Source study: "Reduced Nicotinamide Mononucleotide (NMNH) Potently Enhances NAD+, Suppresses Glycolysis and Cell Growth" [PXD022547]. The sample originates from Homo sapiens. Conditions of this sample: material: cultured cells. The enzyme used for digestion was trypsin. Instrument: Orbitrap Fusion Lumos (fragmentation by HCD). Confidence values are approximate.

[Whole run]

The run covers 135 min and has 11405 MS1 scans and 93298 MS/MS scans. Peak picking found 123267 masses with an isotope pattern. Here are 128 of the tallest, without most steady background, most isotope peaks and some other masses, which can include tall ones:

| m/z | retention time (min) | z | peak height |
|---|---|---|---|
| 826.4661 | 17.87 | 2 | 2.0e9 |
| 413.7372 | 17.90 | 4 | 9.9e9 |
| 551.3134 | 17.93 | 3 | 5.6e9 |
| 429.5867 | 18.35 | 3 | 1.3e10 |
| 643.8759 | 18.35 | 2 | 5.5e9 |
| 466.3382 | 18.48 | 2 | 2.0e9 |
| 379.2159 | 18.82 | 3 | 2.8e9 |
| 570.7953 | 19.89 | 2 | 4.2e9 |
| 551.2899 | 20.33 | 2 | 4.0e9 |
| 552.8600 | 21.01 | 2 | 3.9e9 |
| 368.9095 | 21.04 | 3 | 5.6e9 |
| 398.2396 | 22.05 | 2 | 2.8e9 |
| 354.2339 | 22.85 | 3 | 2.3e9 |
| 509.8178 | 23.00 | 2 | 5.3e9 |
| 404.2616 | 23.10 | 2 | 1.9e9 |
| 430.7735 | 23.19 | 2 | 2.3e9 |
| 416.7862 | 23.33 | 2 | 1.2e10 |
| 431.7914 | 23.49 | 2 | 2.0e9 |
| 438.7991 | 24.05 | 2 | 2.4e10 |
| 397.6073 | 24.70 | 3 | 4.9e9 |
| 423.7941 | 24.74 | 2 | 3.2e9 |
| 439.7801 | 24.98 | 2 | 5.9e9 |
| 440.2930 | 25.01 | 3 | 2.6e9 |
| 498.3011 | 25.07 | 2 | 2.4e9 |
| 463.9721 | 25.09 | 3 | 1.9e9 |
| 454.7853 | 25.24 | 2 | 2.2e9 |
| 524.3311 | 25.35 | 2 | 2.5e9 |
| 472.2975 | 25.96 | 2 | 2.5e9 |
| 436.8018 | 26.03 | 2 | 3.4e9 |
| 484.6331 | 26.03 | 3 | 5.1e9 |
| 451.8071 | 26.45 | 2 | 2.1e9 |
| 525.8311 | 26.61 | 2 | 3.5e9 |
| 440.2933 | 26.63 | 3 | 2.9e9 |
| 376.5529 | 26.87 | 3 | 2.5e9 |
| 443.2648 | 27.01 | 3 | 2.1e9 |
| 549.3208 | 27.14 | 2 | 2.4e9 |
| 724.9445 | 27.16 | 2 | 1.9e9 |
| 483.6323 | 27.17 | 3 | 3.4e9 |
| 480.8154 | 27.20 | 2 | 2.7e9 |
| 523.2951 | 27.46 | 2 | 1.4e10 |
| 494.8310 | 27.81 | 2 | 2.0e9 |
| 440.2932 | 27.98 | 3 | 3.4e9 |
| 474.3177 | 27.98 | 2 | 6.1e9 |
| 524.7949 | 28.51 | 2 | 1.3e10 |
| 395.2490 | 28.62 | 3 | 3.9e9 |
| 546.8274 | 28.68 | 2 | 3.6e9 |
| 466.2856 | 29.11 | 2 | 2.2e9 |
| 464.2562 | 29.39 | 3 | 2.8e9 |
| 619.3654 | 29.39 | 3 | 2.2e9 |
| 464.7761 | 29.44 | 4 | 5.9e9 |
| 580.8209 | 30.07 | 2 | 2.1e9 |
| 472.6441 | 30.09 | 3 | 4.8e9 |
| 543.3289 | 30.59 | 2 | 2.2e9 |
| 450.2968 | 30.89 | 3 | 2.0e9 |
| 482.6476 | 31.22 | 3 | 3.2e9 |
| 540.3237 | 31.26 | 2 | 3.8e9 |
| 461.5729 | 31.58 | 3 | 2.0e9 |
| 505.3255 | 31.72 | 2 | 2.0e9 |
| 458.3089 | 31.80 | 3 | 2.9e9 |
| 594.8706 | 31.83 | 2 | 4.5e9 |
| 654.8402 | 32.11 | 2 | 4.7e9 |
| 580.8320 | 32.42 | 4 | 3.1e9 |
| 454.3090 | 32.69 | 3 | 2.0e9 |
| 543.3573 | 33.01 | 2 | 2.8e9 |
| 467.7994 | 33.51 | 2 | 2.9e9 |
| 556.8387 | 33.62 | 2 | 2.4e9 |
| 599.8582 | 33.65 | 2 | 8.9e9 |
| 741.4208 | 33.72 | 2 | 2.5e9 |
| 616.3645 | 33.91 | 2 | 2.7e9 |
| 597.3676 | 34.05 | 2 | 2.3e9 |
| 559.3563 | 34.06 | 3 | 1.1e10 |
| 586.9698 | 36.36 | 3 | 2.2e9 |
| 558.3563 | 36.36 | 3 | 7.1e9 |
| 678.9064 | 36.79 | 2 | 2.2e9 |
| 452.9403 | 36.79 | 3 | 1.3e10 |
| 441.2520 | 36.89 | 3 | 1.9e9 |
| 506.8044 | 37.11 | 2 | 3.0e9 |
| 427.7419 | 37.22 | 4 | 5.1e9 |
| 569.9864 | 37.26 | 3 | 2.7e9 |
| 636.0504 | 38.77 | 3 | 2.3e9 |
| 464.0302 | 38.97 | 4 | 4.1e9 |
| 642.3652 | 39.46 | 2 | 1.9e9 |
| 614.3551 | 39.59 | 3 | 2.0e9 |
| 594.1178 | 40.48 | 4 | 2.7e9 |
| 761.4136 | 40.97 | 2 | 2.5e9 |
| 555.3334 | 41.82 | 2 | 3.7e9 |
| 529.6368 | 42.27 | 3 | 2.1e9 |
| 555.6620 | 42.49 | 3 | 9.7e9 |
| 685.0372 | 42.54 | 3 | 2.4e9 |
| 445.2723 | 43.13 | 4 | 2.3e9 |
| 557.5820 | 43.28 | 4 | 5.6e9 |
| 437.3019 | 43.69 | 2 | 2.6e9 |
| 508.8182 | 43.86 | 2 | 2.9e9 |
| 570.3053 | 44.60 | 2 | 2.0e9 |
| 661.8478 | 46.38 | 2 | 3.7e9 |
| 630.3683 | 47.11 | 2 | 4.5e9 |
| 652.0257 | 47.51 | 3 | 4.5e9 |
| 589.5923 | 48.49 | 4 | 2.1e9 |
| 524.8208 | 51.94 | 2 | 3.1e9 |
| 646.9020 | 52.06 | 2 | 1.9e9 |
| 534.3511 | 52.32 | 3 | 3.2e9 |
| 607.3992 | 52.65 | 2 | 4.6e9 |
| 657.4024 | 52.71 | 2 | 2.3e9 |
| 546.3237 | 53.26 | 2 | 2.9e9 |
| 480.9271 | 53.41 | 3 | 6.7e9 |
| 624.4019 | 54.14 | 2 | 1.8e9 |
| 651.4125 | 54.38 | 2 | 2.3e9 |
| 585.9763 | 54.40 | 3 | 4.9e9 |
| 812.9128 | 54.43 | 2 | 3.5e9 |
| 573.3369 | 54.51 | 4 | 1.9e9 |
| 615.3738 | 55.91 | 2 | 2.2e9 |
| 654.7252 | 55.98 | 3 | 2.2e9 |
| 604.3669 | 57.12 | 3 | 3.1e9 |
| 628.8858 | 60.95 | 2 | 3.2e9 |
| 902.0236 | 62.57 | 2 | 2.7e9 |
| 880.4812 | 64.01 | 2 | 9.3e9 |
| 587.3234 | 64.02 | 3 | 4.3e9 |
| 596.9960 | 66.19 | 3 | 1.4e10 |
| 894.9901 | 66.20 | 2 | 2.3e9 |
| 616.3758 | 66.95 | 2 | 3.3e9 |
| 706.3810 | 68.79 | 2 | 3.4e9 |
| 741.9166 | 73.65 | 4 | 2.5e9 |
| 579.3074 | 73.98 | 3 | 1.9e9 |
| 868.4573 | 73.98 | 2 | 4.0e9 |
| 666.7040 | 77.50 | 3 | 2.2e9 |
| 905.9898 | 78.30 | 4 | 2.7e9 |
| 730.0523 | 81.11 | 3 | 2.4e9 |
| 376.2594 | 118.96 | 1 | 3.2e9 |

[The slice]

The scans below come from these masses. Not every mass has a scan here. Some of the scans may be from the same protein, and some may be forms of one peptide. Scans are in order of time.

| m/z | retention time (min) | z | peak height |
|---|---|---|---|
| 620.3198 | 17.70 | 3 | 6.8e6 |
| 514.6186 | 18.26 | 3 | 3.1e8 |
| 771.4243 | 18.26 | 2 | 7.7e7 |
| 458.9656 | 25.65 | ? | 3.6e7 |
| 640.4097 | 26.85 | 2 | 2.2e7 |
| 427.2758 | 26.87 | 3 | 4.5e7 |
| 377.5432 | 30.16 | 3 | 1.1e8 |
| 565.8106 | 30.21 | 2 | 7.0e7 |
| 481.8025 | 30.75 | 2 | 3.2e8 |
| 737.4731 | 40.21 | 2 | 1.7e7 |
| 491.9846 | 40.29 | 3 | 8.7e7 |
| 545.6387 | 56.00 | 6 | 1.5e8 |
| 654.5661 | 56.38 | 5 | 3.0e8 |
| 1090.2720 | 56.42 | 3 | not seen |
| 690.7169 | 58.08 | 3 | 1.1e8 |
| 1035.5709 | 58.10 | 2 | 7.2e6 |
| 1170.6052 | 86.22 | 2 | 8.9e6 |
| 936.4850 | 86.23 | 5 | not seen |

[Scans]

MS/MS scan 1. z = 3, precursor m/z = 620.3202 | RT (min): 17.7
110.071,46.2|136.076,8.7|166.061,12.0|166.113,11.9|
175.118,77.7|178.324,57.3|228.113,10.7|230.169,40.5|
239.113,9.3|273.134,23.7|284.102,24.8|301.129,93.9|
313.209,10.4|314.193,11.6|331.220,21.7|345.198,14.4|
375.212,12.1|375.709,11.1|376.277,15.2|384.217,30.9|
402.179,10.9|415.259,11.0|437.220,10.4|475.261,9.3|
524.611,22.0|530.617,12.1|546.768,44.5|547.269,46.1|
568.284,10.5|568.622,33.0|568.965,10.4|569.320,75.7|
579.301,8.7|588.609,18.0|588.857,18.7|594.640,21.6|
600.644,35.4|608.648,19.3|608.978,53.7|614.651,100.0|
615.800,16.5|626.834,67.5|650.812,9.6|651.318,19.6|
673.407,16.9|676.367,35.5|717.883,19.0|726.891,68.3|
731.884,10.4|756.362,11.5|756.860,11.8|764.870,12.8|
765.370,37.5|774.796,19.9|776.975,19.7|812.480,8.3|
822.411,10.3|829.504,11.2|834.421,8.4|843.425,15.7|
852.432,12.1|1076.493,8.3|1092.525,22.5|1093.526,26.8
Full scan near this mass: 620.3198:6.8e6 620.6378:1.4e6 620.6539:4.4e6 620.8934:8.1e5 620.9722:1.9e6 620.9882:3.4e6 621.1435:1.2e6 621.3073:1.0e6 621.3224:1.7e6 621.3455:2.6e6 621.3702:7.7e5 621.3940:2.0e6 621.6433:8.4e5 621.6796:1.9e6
Ranked matches: {"(tmt)-DRGQYQDHAIDRR": "confident"}
Source protein: Scaffold attachment factor B2 (SAFB2, Q14151)
Ion assignments: 175.12 [y1] | 110.07 [Imm-H] | 547.27 [b7^2+i] | 546.77 [b7^2] | 230.17 [whole tag] | 384.22 [y6^2] | 1093.53 [b7+i] | 1092.53 [b7] | 331.22 [y2] | 651.32 [y10^2] | 345.20 [b1] | 764.87 [b11^2] | 375.21 [y6-H2O^2] | 166.11 [y2^2] | 756.86 [b11-NH3^2+i] | 314.19 [y2-NH3] | 756.36 [b11-NH3^2] | 313.21 [y2-H2O] | 650.81 [b9^2] | 136.08 [Imm-Y]

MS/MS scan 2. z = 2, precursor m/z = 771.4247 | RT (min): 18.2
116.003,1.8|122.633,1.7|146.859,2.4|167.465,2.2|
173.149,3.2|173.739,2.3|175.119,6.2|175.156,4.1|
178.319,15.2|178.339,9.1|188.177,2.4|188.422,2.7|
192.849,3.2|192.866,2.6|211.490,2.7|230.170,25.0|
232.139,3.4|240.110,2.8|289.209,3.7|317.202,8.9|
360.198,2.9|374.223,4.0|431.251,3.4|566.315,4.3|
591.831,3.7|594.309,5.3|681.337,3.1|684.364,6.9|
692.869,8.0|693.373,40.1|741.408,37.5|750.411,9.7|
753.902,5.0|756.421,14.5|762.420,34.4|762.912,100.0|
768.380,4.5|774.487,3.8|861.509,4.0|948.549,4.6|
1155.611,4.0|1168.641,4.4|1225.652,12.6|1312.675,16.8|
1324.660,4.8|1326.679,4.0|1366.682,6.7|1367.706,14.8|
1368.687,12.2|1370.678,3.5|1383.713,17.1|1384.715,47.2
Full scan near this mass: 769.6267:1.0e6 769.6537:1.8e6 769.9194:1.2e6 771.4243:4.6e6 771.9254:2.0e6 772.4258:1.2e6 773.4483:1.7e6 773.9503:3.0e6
Ranked matches: {"(tmt)-SGGYSSGK(tmt)QGR": "confident"}
Source protein: Protein disulfide-isomerase A6 (PDIA6, Q15084)
Ion assignments: 762.91 [parent-NH3^2] | 762.42 [parent-H2O^2] | 230.17 [whole tag] | 1367.71 [b10] | 1225.65 [y10] | 317.20 [b1] | 684.36 [b10^2] | 175.12 [y1] | 594.31 [b4] | 948.55 [y7] | 768.38 [b6] | 1168.64 [y9] | 566.32 [a4] | 374.22 [b2] | 861.51 [y6] | 774.49 [y5] | 289.21 [a1] | 591.83 [b8^2] | 232.14 [y2] | 431.25 [b3] | 681.34 [b5] | 360.20 [y3]

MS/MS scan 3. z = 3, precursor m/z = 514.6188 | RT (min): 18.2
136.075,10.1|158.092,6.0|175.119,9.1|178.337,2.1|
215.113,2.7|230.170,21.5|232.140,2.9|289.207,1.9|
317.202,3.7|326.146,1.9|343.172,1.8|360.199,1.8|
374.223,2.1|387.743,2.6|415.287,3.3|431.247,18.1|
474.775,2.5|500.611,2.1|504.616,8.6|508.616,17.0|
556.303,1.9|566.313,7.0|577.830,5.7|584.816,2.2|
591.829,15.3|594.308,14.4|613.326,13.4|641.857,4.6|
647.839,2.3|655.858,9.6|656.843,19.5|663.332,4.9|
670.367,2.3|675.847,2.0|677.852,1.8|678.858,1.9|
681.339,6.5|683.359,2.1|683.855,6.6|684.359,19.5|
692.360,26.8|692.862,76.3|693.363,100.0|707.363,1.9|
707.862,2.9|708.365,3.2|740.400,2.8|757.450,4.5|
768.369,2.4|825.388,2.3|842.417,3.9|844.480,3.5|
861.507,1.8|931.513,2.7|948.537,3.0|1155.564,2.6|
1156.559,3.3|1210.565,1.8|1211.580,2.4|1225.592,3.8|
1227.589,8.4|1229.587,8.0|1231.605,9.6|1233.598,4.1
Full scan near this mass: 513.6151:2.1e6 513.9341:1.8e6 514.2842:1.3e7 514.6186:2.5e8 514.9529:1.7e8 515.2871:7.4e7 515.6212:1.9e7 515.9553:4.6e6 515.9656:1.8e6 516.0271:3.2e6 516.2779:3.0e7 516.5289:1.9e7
Same neutral mass as scan 2, in a different charge state and at about the same time. The peaks in common include that scan's b5, b6, b8^2, y1, y2, y3, y6 and y7.
Ranked matches: {"(tmt)-SGGYSSGK(tmt)QGR": "confident"}
Source protein: Protein disulfide-isomerase A6 (PDIA6, Q15084)
Ion assignments: 230.17 [whole tag] | 431.25 [b3] | 508.62 [parent-H2O^3] | 591.83 [b8^2] | 594.31 [b4] | 613.33 [y10^2] | 136.08 [Imm-Y] | 655.86 [b9^2] | 175.12 [y1] | 566.31 [a4] | 681.34 [b5] | 158.09 [y1-NH3] | 663.33 [b5-H2O] | 757.45 [y5-NH3] | 317.20 [b1] | 844.48 [y6-NH3] | 948.54 [y7] | 232.14 [y2] | 931.51 [y7-NH3] | 215.11 [y2-NH3] | 387.74 [y5^2] | 474.78 [y7^2] | 768.37 [b6] | 825.39 [b7] | 584.82 [y9^2] | 374.22 [b2] | 556.30 [y8^2] | 289.21 [a1] | 360.20 [y3] | 861.51 [y6] | 343.17 [y3-NH3]

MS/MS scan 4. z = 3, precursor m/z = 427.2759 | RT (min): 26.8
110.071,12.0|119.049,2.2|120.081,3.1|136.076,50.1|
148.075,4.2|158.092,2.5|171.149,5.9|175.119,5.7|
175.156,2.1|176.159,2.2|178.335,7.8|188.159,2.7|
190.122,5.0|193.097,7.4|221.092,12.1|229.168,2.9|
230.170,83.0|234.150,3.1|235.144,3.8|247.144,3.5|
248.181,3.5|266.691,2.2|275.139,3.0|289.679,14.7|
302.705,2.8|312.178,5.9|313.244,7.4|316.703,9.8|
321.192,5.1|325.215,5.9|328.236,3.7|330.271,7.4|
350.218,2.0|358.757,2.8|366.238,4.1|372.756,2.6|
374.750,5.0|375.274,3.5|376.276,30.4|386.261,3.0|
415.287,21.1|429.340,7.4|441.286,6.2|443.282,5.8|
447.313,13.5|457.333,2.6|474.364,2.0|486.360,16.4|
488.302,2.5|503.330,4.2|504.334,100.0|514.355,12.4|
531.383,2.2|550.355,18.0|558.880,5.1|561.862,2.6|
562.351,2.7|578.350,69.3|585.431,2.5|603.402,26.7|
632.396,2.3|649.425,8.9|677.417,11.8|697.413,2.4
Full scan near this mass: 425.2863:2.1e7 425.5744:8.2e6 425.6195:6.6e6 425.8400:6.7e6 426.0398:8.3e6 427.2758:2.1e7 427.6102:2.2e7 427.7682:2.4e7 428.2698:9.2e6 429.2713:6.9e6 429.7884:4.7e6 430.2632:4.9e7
Ranked matches: {"YGK(tmt)VVGAK(tmt)": "confident"}
Source protein: Scaffold attachment factor B2 (SAFB2, Q14151) (or a close relative)
Ion assignments: 504.33 [y3] | 230.17 [whole tag] | 578.35 [b3] | 136.08 [Imm-Y] | 376.28 [y1] | 603.40 [y4] | 415.29 [int GK(tmt)] | 550.36 [a3] | 289.68 [b3^2] | 447.31 [y2] | 514.36 [int GK(tmt)V] | 221.09 [b2] | 677.42 [b4] | 649.43 [a4] | 193.10 [a2] | 429.34 [int K(tmt)V-CO] | 558.88 [y7^2] | 457.33 [int K(tmt)V]

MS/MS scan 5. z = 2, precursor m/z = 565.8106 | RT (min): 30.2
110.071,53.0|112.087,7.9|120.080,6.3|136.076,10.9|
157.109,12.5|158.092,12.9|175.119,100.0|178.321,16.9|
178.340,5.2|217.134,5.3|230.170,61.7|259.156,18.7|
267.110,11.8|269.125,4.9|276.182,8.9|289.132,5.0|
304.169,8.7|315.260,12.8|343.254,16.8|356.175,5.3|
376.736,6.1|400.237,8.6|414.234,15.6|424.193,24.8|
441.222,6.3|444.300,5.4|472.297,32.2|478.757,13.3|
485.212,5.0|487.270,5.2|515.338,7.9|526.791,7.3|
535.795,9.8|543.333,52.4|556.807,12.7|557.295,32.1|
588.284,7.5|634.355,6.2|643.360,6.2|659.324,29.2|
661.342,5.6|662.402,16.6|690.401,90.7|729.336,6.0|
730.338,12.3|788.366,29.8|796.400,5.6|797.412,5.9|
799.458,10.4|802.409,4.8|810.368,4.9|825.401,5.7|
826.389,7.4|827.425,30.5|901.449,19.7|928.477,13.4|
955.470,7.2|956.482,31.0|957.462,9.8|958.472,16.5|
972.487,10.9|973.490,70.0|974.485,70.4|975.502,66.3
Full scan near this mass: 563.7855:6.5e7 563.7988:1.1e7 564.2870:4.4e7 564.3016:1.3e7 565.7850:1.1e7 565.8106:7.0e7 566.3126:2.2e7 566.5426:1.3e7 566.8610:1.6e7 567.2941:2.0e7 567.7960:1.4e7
Ranked matches: {"(tmt)-LEAFHER": "confident"}
Source protein: Scaffold attachment factor B2 (SAFB2, Q14151)
Ion assignments: 175.12 [y1] | 690.40 [b4] | 230.17 [whole tag] | 110.07 [Imm-H] | 543.33 [b3] | 472.30 [b2] | 557.30 [parent-NH3^2] | 788.37 [y6] | 659.32 [y5] | 424.19 [y3-NH3] | 343.25 [b1] | 414.23 [b5^2] | 478.76 [b6^2] | 158.09 [y1-NH3] | 315.26 [a1] | 556.81 [parent-H2O^2] | 157.11 [y1-H2O] | 267.11 [int HE] | 515.34 [a3] | 112.09 [Imm-R-NH3] | 588.28 [y4] | 120.08 [Imm-F] | 441.22 [y3] | 444.30 [a2] | 485.21 [int EAFH]

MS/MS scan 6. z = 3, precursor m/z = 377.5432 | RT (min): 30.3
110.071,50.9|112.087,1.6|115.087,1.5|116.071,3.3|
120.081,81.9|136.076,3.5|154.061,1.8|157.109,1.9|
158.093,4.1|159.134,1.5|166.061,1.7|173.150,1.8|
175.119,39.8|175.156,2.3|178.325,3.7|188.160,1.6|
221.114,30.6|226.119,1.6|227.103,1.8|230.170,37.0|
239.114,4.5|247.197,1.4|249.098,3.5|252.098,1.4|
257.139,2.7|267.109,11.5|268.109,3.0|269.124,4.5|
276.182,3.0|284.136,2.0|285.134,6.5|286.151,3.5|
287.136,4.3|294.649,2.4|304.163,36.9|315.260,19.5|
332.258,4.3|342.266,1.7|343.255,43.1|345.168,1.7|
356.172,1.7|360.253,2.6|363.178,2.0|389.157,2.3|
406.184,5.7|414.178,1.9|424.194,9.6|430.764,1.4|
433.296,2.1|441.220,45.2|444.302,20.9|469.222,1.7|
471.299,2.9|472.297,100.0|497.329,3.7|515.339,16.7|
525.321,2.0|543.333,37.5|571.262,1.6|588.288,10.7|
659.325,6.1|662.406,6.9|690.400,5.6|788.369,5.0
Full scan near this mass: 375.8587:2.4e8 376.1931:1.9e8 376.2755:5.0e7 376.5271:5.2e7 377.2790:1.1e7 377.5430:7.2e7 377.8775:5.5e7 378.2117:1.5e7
The same neutral mass as scan 5, at another charge and at about the same time. The peaks in common include that scan's b2, b3, b4, y1, y3, y4, y5 and y6.
Ranked matches: {"(tmt)-LEAFHER": "confident"}
Source protein: Scaffold attachment factor B2 (SAFB2, Q14151)
Ion assignments: 472.30 [b2] | 120.08 [Imm-F] | 110.07 [Imm-H] | 441.22 [y3] | 343.26 [b1] | 175.12 [y1] | 543.33 [b3] | 230.17 [whole tag] | 304.16 [y2] | 221.11 [y3^2] | 444.30 [a2] | 315.26 [a1] | 515.34 [a3] | 267.11 [int HE] | 588.29 [y4] | 424.19 [y3-NH3] | 662.41 [a4] | 285.13 [int FH] | 659.33 [y5] | 690.40 [b4] | 788.37 [y6] | 239.11 [int HE-CO] | 287.14 [y2-NH3] | 158.09 [y1-NH3] | 249.10 [int HE-H2O] | 286.15 [y2-H2O] | 257.14 [int FH-CO] | 294.65 [y4^2] | 525.32 [b3-H2O] | 414.18 [int FHE] | 157.11 [y1-H2O] | 356.17 [int AFH] | 112.09 [Imm-R-NH3] | 571.26 [y4-NH3]

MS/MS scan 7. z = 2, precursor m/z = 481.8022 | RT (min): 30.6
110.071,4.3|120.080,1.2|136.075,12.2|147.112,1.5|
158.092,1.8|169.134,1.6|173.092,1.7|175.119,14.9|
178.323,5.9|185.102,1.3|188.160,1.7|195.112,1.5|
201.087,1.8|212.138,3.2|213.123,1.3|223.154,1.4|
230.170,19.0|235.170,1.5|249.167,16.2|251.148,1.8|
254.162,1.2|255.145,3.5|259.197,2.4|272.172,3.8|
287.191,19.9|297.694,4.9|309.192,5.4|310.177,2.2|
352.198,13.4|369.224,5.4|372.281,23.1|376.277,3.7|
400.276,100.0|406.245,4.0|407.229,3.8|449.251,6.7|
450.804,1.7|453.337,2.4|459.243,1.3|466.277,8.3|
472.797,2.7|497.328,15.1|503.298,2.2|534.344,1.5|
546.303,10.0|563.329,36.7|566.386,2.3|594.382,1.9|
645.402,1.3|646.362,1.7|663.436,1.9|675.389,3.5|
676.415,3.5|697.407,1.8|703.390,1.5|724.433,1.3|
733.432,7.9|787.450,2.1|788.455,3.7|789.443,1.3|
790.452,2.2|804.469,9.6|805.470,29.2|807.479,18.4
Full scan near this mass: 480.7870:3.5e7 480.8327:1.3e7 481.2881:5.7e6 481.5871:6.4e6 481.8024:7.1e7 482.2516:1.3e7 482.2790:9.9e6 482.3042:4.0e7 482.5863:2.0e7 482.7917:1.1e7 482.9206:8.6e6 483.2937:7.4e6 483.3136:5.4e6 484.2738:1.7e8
Ranked matches: {"(tmt)-GLPPPPR": "confident"}
Source protein: Scaffold attachment factor B2 (SAFB2, Q14151) (or a close relative)
Ion assignments: 400.28 [b2] | 563.33 [y5] | 372.28 [a2] | 287.19 [b1] | 230.17 [whole tag] | 497.33 [b3] | 175.12 [y1] | 352.20 [y3-NH3] | 546.30 [y5-NH3] | 466.28 [y4] | 449.25 [y4-NH3] | 369.22 [y3] | 272.17 [y2] | 255.15 [y2-NH3] | 676.42 [y6] | 472.80 [parent-H2O^2] | 259.20 [a1] | 566.39 [a4] | 594.38 [b4] | 158.09 [y1-NH3] | 195.11 [int PP] | 254.16 [y2-H2O]

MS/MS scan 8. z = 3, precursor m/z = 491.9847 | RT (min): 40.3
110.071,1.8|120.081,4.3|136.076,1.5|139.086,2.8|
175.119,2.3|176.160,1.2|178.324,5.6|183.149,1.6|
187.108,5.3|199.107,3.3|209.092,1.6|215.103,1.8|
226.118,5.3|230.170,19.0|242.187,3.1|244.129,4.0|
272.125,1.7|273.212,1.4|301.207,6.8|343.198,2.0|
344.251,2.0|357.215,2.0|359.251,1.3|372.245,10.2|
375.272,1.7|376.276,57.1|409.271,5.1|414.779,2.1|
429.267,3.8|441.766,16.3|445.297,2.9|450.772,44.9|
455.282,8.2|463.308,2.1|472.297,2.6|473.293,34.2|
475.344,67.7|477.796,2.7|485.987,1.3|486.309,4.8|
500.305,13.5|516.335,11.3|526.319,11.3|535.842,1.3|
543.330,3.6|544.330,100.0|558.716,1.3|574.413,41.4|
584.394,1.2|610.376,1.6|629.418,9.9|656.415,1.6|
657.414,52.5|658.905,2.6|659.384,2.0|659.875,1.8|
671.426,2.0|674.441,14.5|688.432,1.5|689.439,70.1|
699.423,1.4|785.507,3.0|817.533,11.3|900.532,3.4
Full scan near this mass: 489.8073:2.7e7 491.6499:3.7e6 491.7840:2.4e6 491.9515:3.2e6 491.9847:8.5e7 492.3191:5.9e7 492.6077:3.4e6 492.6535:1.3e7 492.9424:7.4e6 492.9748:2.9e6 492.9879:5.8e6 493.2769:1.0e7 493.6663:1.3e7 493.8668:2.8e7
Ranked matches: {"AATALK(tmt)DVVK(tmt)": "confident"}
Source protein: Protein disulfide-isomerase A6 (PDIA6, Q15084)
Ion assignments: 689.44 [y4] | 475.34 [y2] | 376.28 [y1] | 657.41 [int ALK(tmt)D] | 450.77 [b7^2] | 574.41 [y3] | 473.29 [int K(tmt)D] | 230.17 [whole tag] | 441.77 [b7-H2O^2] | 500.31 [b8^2] | 226.12 [b3-H2O] | 187.11 [int DV-CO] | 486.31 [parent-NH3^3] | 244.13 [b3] | 900.53 [b7] | 785.51 [b6] | 445.30 [int K(tmt)D-CO] | 357.22 [int ATAL] | 671.43 [y4-H2O] | 215.10 [int DV] | 485.99 [parent-H2O^3] | 359.25 [y1-NH3]

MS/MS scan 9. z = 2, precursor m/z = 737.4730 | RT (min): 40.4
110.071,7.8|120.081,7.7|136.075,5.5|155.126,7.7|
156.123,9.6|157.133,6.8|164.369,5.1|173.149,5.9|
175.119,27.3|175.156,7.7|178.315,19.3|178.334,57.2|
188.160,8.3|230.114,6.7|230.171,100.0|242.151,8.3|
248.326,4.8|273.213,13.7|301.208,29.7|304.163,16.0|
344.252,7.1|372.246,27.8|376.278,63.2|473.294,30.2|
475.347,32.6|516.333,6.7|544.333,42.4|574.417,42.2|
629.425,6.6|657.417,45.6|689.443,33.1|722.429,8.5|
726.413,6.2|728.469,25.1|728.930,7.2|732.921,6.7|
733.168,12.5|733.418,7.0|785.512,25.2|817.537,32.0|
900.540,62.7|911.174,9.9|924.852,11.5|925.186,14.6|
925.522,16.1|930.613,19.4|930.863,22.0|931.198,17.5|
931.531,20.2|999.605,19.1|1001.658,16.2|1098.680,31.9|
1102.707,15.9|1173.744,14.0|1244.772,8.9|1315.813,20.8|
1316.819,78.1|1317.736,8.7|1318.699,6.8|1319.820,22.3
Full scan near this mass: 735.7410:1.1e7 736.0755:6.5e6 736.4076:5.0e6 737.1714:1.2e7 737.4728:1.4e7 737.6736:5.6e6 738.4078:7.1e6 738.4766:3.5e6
The same neutral mass as scan 8, in a different charge state and at about the same time. The peaks in common include scan 8's b6, b7, y1, y2, y3 and y4.
Ranked matches: {"AATALK(tmt)DVVK(tmt)": "possible"}
Source protein: Protein disulfide-isomerase A6 (PDIA6, Q15084), if the peptide is right
Ion assignments: 230.17 [whole tag] | 376.28 [y1] | 900.54 [b7] | 657.42 [int ALK(tmt)D] | 574.42 [y3] | 689.44 [y4] | 475.35 [y2] | 1098.68 [b9] | 785.51 [b6] | 728.47 [parent-H2O^2] | 999.61 [b8]

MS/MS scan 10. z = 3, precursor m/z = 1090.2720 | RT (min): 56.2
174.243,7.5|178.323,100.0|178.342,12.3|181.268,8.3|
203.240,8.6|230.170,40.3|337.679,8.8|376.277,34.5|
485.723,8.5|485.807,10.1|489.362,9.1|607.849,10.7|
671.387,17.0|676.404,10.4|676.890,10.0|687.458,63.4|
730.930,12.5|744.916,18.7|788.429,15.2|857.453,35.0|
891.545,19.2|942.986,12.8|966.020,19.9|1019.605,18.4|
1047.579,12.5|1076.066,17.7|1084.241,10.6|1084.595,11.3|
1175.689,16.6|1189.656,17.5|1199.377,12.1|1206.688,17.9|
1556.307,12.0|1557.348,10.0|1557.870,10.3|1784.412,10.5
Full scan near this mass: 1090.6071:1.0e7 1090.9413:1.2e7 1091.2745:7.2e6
Ranked matches: {"(tmt)-VGAVDADK(tmt)HHSLGGQYGVQGFPTIK(tmt)": "confident"}
Source protein: Protein disulfide-isomerase A6 (PDIA6, Q15084)
Ion assignments: 687.46 [y4] | 230.17 [whole tag] | 857.45 [b7] | 376.28 [y1] | 966.02 [b15^2] | 891.55 [y6] | 744.92 [b10^2] | 1019.61 [y7] | 1206.69 [y18^2] | 1076.07 [b17^2] | 1189.66 [b19^2] | 671.39 [b5] | 1175.69 [y9] | 788.43 [b11^2] | 1047.58 [b16^2] | 1084.60 [parent-NH3^3] | 607.85 [b8^2] | 1557.87 [b11-H2O] | 489.36 [y2]

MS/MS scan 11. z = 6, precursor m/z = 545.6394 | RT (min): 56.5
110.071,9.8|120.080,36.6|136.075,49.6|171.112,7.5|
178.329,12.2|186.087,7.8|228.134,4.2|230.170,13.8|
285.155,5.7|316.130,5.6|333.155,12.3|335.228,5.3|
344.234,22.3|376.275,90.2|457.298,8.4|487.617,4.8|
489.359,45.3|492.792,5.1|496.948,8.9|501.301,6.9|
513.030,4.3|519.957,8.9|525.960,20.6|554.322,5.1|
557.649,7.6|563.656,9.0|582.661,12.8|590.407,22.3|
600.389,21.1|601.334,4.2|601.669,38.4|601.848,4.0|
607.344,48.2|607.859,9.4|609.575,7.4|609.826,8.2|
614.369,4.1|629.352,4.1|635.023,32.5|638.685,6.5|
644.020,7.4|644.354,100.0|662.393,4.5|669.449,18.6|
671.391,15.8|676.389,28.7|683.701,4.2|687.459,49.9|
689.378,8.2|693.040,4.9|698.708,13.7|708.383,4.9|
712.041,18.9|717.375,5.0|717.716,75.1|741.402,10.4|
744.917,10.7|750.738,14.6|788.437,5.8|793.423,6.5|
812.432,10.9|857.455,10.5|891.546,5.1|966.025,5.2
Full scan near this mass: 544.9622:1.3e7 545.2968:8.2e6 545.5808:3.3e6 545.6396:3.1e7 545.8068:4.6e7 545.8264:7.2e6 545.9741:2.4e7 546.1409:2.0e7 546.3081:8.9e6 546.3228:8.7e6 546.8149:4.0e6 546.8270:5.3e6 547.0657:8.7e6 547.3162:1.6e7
Same neutral mass as scan 10, at another charge and at about the same time. Recurring here: that scan's b8^2, b10^2, b11^2, b15^2, y1, y2, y4 and y6.
Ranked matches: {"(tmt)-VGAVDADK(tmt)HHSLGGQYGVQGFPTIK(tmt)": "confident"}
Source protein: Protein disulfide-isomerase A6 (PDIA6, Q15084)
Ion assignments: 644.35 [b15^3] | 376.28 [y1] | 717.72 [b17^3] | 687.46 [y4] | 136.08 [Imm-Y] | 489.36 [y2] | 601.67 [b14^3] | 120.08 [Imm-F] | 676.39 [b9^2] | 590.41 [y3] | 344.23 [y4^2] | 525.96 [b11^3] | 669.45 [y4-H2O] | 671.39 [b5] | 750.74 [b18^3] | 230.17 [whole tag] | 698.71 [b16^3] | 582.66 [b13^3] | 333.16 [int QGF] | 812.43 [b20^3] | 744.92 [b10^2] | 857.46 [b7] | 110.07 [Imm-H] | 607.86 [b8^2] | 563.66 [b12^3] | 496.95 [b10^3] | 457.30 [b3] | 186.09 [int GQ] | 171.11 [int AV] | 501.30 [y7-H2O^2] | 793.42 [b19^3] | 788.44 [b11^2] | 285.16 [int GVQ] | 335.23 [y4-H2O^2] | 966.03 [b15^2] | 891.55 [y6] | 228.13 [int VQ]

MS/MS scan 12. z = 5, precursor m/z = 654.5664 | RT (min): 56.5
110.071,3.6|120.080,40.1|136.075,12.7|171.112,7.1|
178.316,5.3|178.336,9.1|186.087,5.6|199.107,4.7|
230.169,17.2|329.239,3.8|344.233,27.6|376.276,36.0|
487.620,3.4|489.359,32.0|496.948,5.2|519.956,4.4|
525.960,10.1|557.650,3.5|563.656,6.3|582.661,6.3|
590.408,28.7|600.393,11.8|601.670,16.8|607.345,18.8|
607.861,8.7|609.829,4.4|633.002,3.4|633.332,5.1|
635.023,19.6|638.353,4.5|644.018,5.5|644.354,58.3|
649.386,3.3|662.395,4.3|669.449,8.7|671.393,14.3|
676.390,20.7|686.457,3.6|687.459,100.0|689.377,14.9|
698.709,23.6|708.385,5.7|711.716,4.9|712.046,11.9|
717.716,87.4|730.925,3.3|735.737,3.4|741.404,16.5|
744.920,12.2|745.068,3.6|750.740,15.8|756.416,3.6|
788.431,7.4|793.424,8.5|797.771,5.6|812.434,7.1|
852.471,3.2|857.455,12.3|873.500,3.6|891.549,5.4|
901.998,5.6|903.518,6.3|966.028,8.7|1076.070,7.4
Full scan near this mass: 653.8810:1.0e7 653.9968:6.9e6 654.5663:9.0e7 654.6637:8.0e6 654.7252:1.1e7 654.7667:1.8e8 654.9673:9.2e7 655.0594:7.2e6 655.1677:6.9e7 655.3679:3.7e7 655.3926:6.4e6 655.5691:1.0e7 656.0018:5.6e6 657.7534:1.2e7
Same neutral mass as scan 10, in a different charge state and at about the same time. Recurring here: that scan's b10^2, b11^2, b15^2, b17^2, y1, y2, y4 and y6.
Ranked matches: {"(tmt)-VGAVDADK(tmt)HHSLGGQYGVQGFPTIK(tmt)": "confident"}
Source protein: Protein disulfide-isomerase A6 (PDIA6, Q15084)
Ion assignments: 687.46 [y4] | 717.72 [b17^3] | 644.35 [b15^3] | 120.08 [Imm-F] | 376.28 [y1] | 489.36 [y2] | 590.41 [y3] | 344.23 [y4^2] | 698.71 [b16^3] | 676.39 [b9^2] | 230.17 [whole tag] | 601.67 [b14^3] | 750.74 [b18^3] | 671.39 [b5] | 136.08 [Imm-Y] | 857.46 [b7] | 744.92 [b10^2] | 525.96 [b11^3] | 669.45 [y4-H2O] | 966.03 [b15^2] | 607.86 [b8^2] | 793.42 [b19^3] | 788.43 [b11^2] | 1076.07 [b17^2] | 812.43 [b20^3] | 171.11 [int AV] | 582.66 [b13^3] | 563.66 [b12^3] | 186.09 [int GQ] | 902.00 [b14^2] | 891.55 [y6] | 496.95 [b10^3] | 199.11 [int PT] | 329.24 [b1] | 110.07 [Imm-H]

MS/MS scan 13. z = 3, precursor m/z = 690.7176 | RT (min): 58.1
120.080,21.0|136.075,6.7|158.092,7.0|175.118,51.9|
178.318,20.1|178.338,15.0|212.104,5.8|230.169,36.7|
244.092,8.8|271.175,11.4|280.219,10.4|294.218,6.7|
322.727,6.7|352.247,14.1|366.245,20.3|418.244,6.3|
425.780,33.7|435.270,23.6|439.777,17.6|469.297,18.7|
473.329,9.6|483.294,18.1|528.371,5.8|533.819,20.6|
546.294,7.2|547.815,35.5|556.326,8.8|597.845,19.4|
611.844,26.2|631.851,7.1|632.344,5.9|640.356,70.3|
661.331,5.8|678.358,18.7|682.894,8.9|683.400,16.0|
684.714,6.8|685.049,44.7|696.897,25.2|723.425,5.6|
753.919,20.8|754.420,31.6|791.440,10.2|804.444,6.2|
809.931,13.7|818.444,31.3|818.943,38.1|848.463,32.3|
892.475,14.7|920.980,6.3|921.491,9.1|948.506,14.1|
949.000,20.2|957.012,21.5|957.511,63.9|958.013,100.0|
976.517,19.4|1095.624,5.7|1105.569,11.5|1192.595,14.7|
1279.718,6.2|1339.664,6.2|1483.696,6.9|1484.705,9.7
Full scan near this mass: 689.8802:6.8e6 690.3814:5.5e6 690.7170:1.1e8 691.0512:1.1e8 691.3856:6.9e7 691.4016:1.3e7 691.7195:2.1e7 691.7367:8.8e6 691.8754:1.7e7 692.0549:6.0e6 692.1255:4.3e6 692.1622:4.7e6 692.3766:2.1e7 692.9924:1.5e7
Ranked matches: {"(tmt)-K(tmt)GSFSEQGINEFLR": "confident"}
Source protein: Protein disulfide-isomerase A6 (PDIA6, Q15084)
Ion assignments: 640.36 [b8^2] | 175.12 [y1] | 685.05 [parent-NH3^3] | 818.94 [b11^2+i] | 230.17 [whole tag] | 547.82 [b6^2] | 848.46 [y7] | 754.42 [b10^2+i] | 818.44 [b11^2] | 611.84 [b7^2] | 696.90 [b9^2] | 435.27 [y3] | 120.08 [Imm-F] | 753.92 [b10^2] | 366.25 [b3^2] | 949.00 [b13^2+i] | 976.52 [y8] | 678.36 [y5] | 483.29 [b5^2] | 439.78 [b4^2] | 1192.60 [y10] | 948.51 [b13^2] | 809.93 [b11-NH3^2] | 1105.57 [y9] | 271.18 [y2-NH3] | 791.44 [y6] | 244.09 [int NE] | 158.09 [y1-NH3] | 684.71 [parent-H2O^3] | 322.73 [b2^2] | 294.22 [b1^2] | 418.24 [y3-NH3] | 1339.66 [y11] | 1279.72 [b8] | 661.33 [y5-NH3]

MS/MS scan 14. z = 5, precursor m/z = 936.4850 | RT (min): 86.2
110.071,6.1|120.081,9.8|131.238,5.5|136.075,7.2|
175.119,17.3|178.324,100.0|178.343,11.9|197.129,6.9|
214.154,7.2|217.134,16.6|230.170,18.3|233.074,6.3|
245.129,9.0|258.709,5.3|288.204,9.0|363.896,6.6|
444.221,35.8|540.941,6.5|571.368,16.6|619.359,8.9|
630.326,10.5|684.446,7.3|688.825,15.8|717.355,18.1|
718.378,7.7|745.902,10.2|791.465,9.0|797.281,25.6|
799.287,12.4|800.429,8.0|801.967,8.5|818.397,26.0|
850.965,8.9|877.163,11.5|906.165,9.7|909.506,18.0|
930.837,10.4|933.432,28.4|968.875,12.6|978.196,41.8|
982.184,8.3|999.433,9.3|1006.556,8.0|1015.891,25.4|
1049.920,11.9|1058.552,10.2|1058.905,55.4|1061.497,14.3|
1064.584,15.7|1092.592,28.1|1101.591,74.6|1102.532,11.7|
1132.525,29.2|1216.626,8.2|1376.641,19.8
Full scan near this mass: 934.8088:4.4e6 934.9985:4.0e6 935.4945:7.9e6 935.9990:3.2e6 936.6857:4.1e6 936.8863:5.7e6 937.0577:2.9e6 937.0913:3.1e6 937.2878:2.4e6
Ranked matches: {"(tmt)-ILDILGETC(cam)K(tmt)SEPVK(tmt)EESSELEQPFAQDTSSVGPDR": "probable"}
Source protein: Scaffold attachment factor B2 (SAFB2, Q14151) (or a close relative)
Ion assignments: 1101.59 [b23^3] | 1058.91 [b22^3] | 978.20 [b20^3] | 444.22 [y4] | 1132.53 [y11] | 933.43 [y9] | 818.40 [y8] | 1015.89 [b21^3] | 1376.64 [y13] | 230.17 [whole tag] | 717.36 [y7] | 909.51 [b12^2] | 175.12 [y1] | 217.13 [int PF-CO] | 571.37 [b3] | 688.83 [y13^2] | 1061.50 [y10] | 877.16 [b17^3] | 630.33 [y6] | 120.08 [Imm-F] | 906.17 [b18^3] | 245.13 [int PF] | 684.45 [b4] | 197.13 [int PV]

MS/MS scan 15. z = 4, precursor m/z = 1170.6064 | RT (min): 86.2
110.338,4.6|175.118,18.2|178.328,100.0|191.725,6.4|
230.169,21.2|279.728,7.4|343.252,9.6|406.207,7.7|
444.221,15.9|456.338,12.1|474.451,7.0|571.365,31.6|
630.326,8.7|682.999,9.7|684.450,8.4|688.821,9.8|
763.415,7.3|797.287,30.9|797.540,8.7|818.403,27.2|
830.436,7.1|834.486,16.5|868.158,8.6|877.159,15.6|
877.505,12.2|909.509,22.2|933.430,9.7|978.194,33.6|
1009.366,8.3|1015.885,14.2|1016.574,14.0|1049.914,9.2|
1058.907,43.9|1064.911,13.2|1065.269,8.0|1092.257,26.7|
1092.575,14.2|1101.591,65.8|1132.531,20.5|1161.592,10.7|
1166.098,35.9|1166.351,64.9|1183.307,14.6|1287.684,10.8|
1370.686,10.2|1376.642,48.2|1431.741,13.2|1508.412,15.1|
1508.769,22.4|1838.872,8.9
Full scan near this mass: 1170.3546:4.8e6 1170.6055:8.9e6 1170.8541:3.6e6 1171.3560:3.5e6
Ranked matches: {"(tmt)-ILDILGETC(cam)K(tmt)SEPVK(tmt)EESSELEQPFAQDTSSVGPDR at M+1": "probable"}
Source protein: Scaffold attachment factor B2 (SAFB2, Q14151) (or a close relative)
Ion assignments: 1101.59 [b23^3] | 1166.35 [parent-NH3^4+i] | 1376.64 [y13] | 1058.91 [b22^3] | 1166.10 [parent-NH3^4] | 978.19 [b20^3] | 571.37 [b3] | 818.40 [y8] | 909.51 [b12^2] | 230.17 [whole tag] | 1132.53 [y11] | 175.12 [y1] | 444.22 [y4] | 877.16 [b17^3] | 1015.89 [b21^3] | 456.34 [b2] | 1287.68 [b28^3] | 688.82 [y13^2] | 933.43 [y9] | 343.25 [b1] | 630.33 [y6] | 797.54 [b5] | 684.45 [b4]

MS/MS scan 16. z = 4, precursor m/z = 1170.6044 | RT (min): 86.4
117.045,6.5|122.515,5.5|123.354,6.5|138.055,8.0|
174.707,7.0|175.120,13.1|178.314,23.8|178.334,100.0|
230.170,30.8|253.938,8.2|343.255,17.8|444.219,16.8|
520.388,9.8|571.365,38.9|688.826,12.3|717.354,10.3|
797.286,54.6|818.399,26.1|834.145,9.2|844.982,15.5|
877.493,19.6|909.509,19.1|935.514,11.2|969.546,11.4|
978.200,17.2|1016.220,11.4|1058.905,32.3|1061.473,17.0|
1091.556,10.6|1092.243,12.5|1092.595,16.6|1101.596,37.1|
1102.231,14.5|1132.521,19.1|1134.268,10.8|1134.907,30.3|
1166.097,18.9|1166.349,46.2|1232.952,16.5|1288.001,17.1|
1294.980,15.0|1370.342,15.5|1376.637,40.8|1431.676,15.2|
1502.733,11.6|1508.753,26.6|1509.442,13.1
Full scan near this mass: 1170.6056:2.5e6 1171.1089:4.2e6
Ranked matches: {"(tmt)-ILDILGETC(cam)K(tmt)SEPVK(tmt)EESSELEQPFAQDTSSVGPDR at M+1": "probable"}
Source protein: Scaffold attachment factor B2 (SAFB2, Q14151) (or a close relative)
Ion assignments: 1166.35 [parent-NH3^4+i] | 1376.64 [y13] | 571.37 [b3] | 1101.60 [b23^3] | 1058.91 [b22^3] | 230.17 [whole tag] | 818.40 [y8] | 909.51 [b12^2] | 1132.52 [y11] | 1166.10 [parent-NH3^4] | 343.26 [b1] | 978.20 [b20^3] | 1061.47 [y10] | 444.22 [y4] | 844.98 [b11^2] | 175.12 [y1] | 688.83 [y13^2] | 717.35 [y7] | 834.15 [b16^3]

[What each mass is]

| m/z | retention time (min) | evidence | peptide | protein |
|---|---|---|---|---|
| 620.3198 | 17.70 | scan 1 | (tmt)-DRGQYQDHAIDRR | SAFB2 |
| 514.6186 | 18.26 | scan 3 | (tmt)-SGGYSSGK(tmt)QGR | PDIA6 |
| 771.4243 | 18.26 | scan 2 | (tmt)-SGGYSSGK(tmt)QGR | PDIA6 |
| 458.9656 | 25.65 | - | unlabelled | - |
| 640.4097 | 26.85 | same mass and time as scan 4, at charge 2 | YGK(tmt)VVGAK(tmt) | SAFB2 (or a close relative) |
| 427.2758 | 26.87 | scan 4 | YGK(tmt)VVGAK(tmt) | SAFB2 (or a close relative) |
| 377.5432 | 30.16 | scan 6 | (tmt)-LEAFHER | SAFB2 |
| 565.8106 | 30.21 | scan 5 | (tmt)-LEAFHER | SAFB2 |
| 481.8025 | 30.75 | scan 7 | (tmt)-GLPPPPR | SAFB2 (or a close relative) |
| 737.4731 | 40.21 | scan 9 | AATALK(tmt)DVVK(tmt) (uncertain) | PDIA6, if the peptide is right |
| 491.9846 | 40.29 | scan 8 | AATALK(tmt)DVVK(tmt) | PDIA6 |
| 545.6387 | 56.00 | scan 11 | (tmt)-VGAVDADK(tmt)HHSLGGQYGVQGFPTIK(tmt) | PDIA6 |
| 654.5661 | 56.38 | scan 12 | (tmt)-VGAVDADK(tmt)HHSLGGQYGVQGFPTIK(tmt) | PDIA6 |
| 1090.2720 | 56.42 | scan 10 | (tmt)-VGAVDADK(tmt)HHSLGGQYGVQGFPTIK(tmt) | PDIA6 |
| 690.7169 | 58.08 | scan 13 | (tmt)-K(tmt)GSFSEQGINEFLR | PDIA6 |
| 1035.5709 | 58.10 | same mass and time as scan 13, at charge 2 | (tmt)-K(tmt)GSFSEQGINEFLR | PDIA6 |
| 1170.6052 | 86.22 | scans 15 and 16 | (tmt)-ILDILGETC(cam)K(tmt)SEPVK(tmt)EESSELEQPFAQDTSSVGPDR at M+1 | SAFB2 (or a close relative) |
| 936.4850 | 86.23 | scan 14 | (tmt)-ILDILGETC(cam)K(tmt)SEPVK(tmt)EESSELEQPFAQDTSSVGPDR | SAFB2 (or a close relative) |

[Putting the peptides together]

- Scans 1, 4, 5, 6, 7, 14, 15 and 16: 5 peptides of Scaffold attachment factor B2 (SAFB2, Q14151). These scans cover residues 216-251, 430-437, 651-657, 772-784 and 836-842 of its 953 residues. 3 of the peptides could also come from a close relative.
- Scans 2, 3, 8, 10, 11, 12 and 13: 4 peptides of Protein disulfide-isomerase A6 (PDIA6, Q15084). These scans cover residues 68-102, 143-153 and 373-386 of its 440 residues. Scan 9 may belong here too.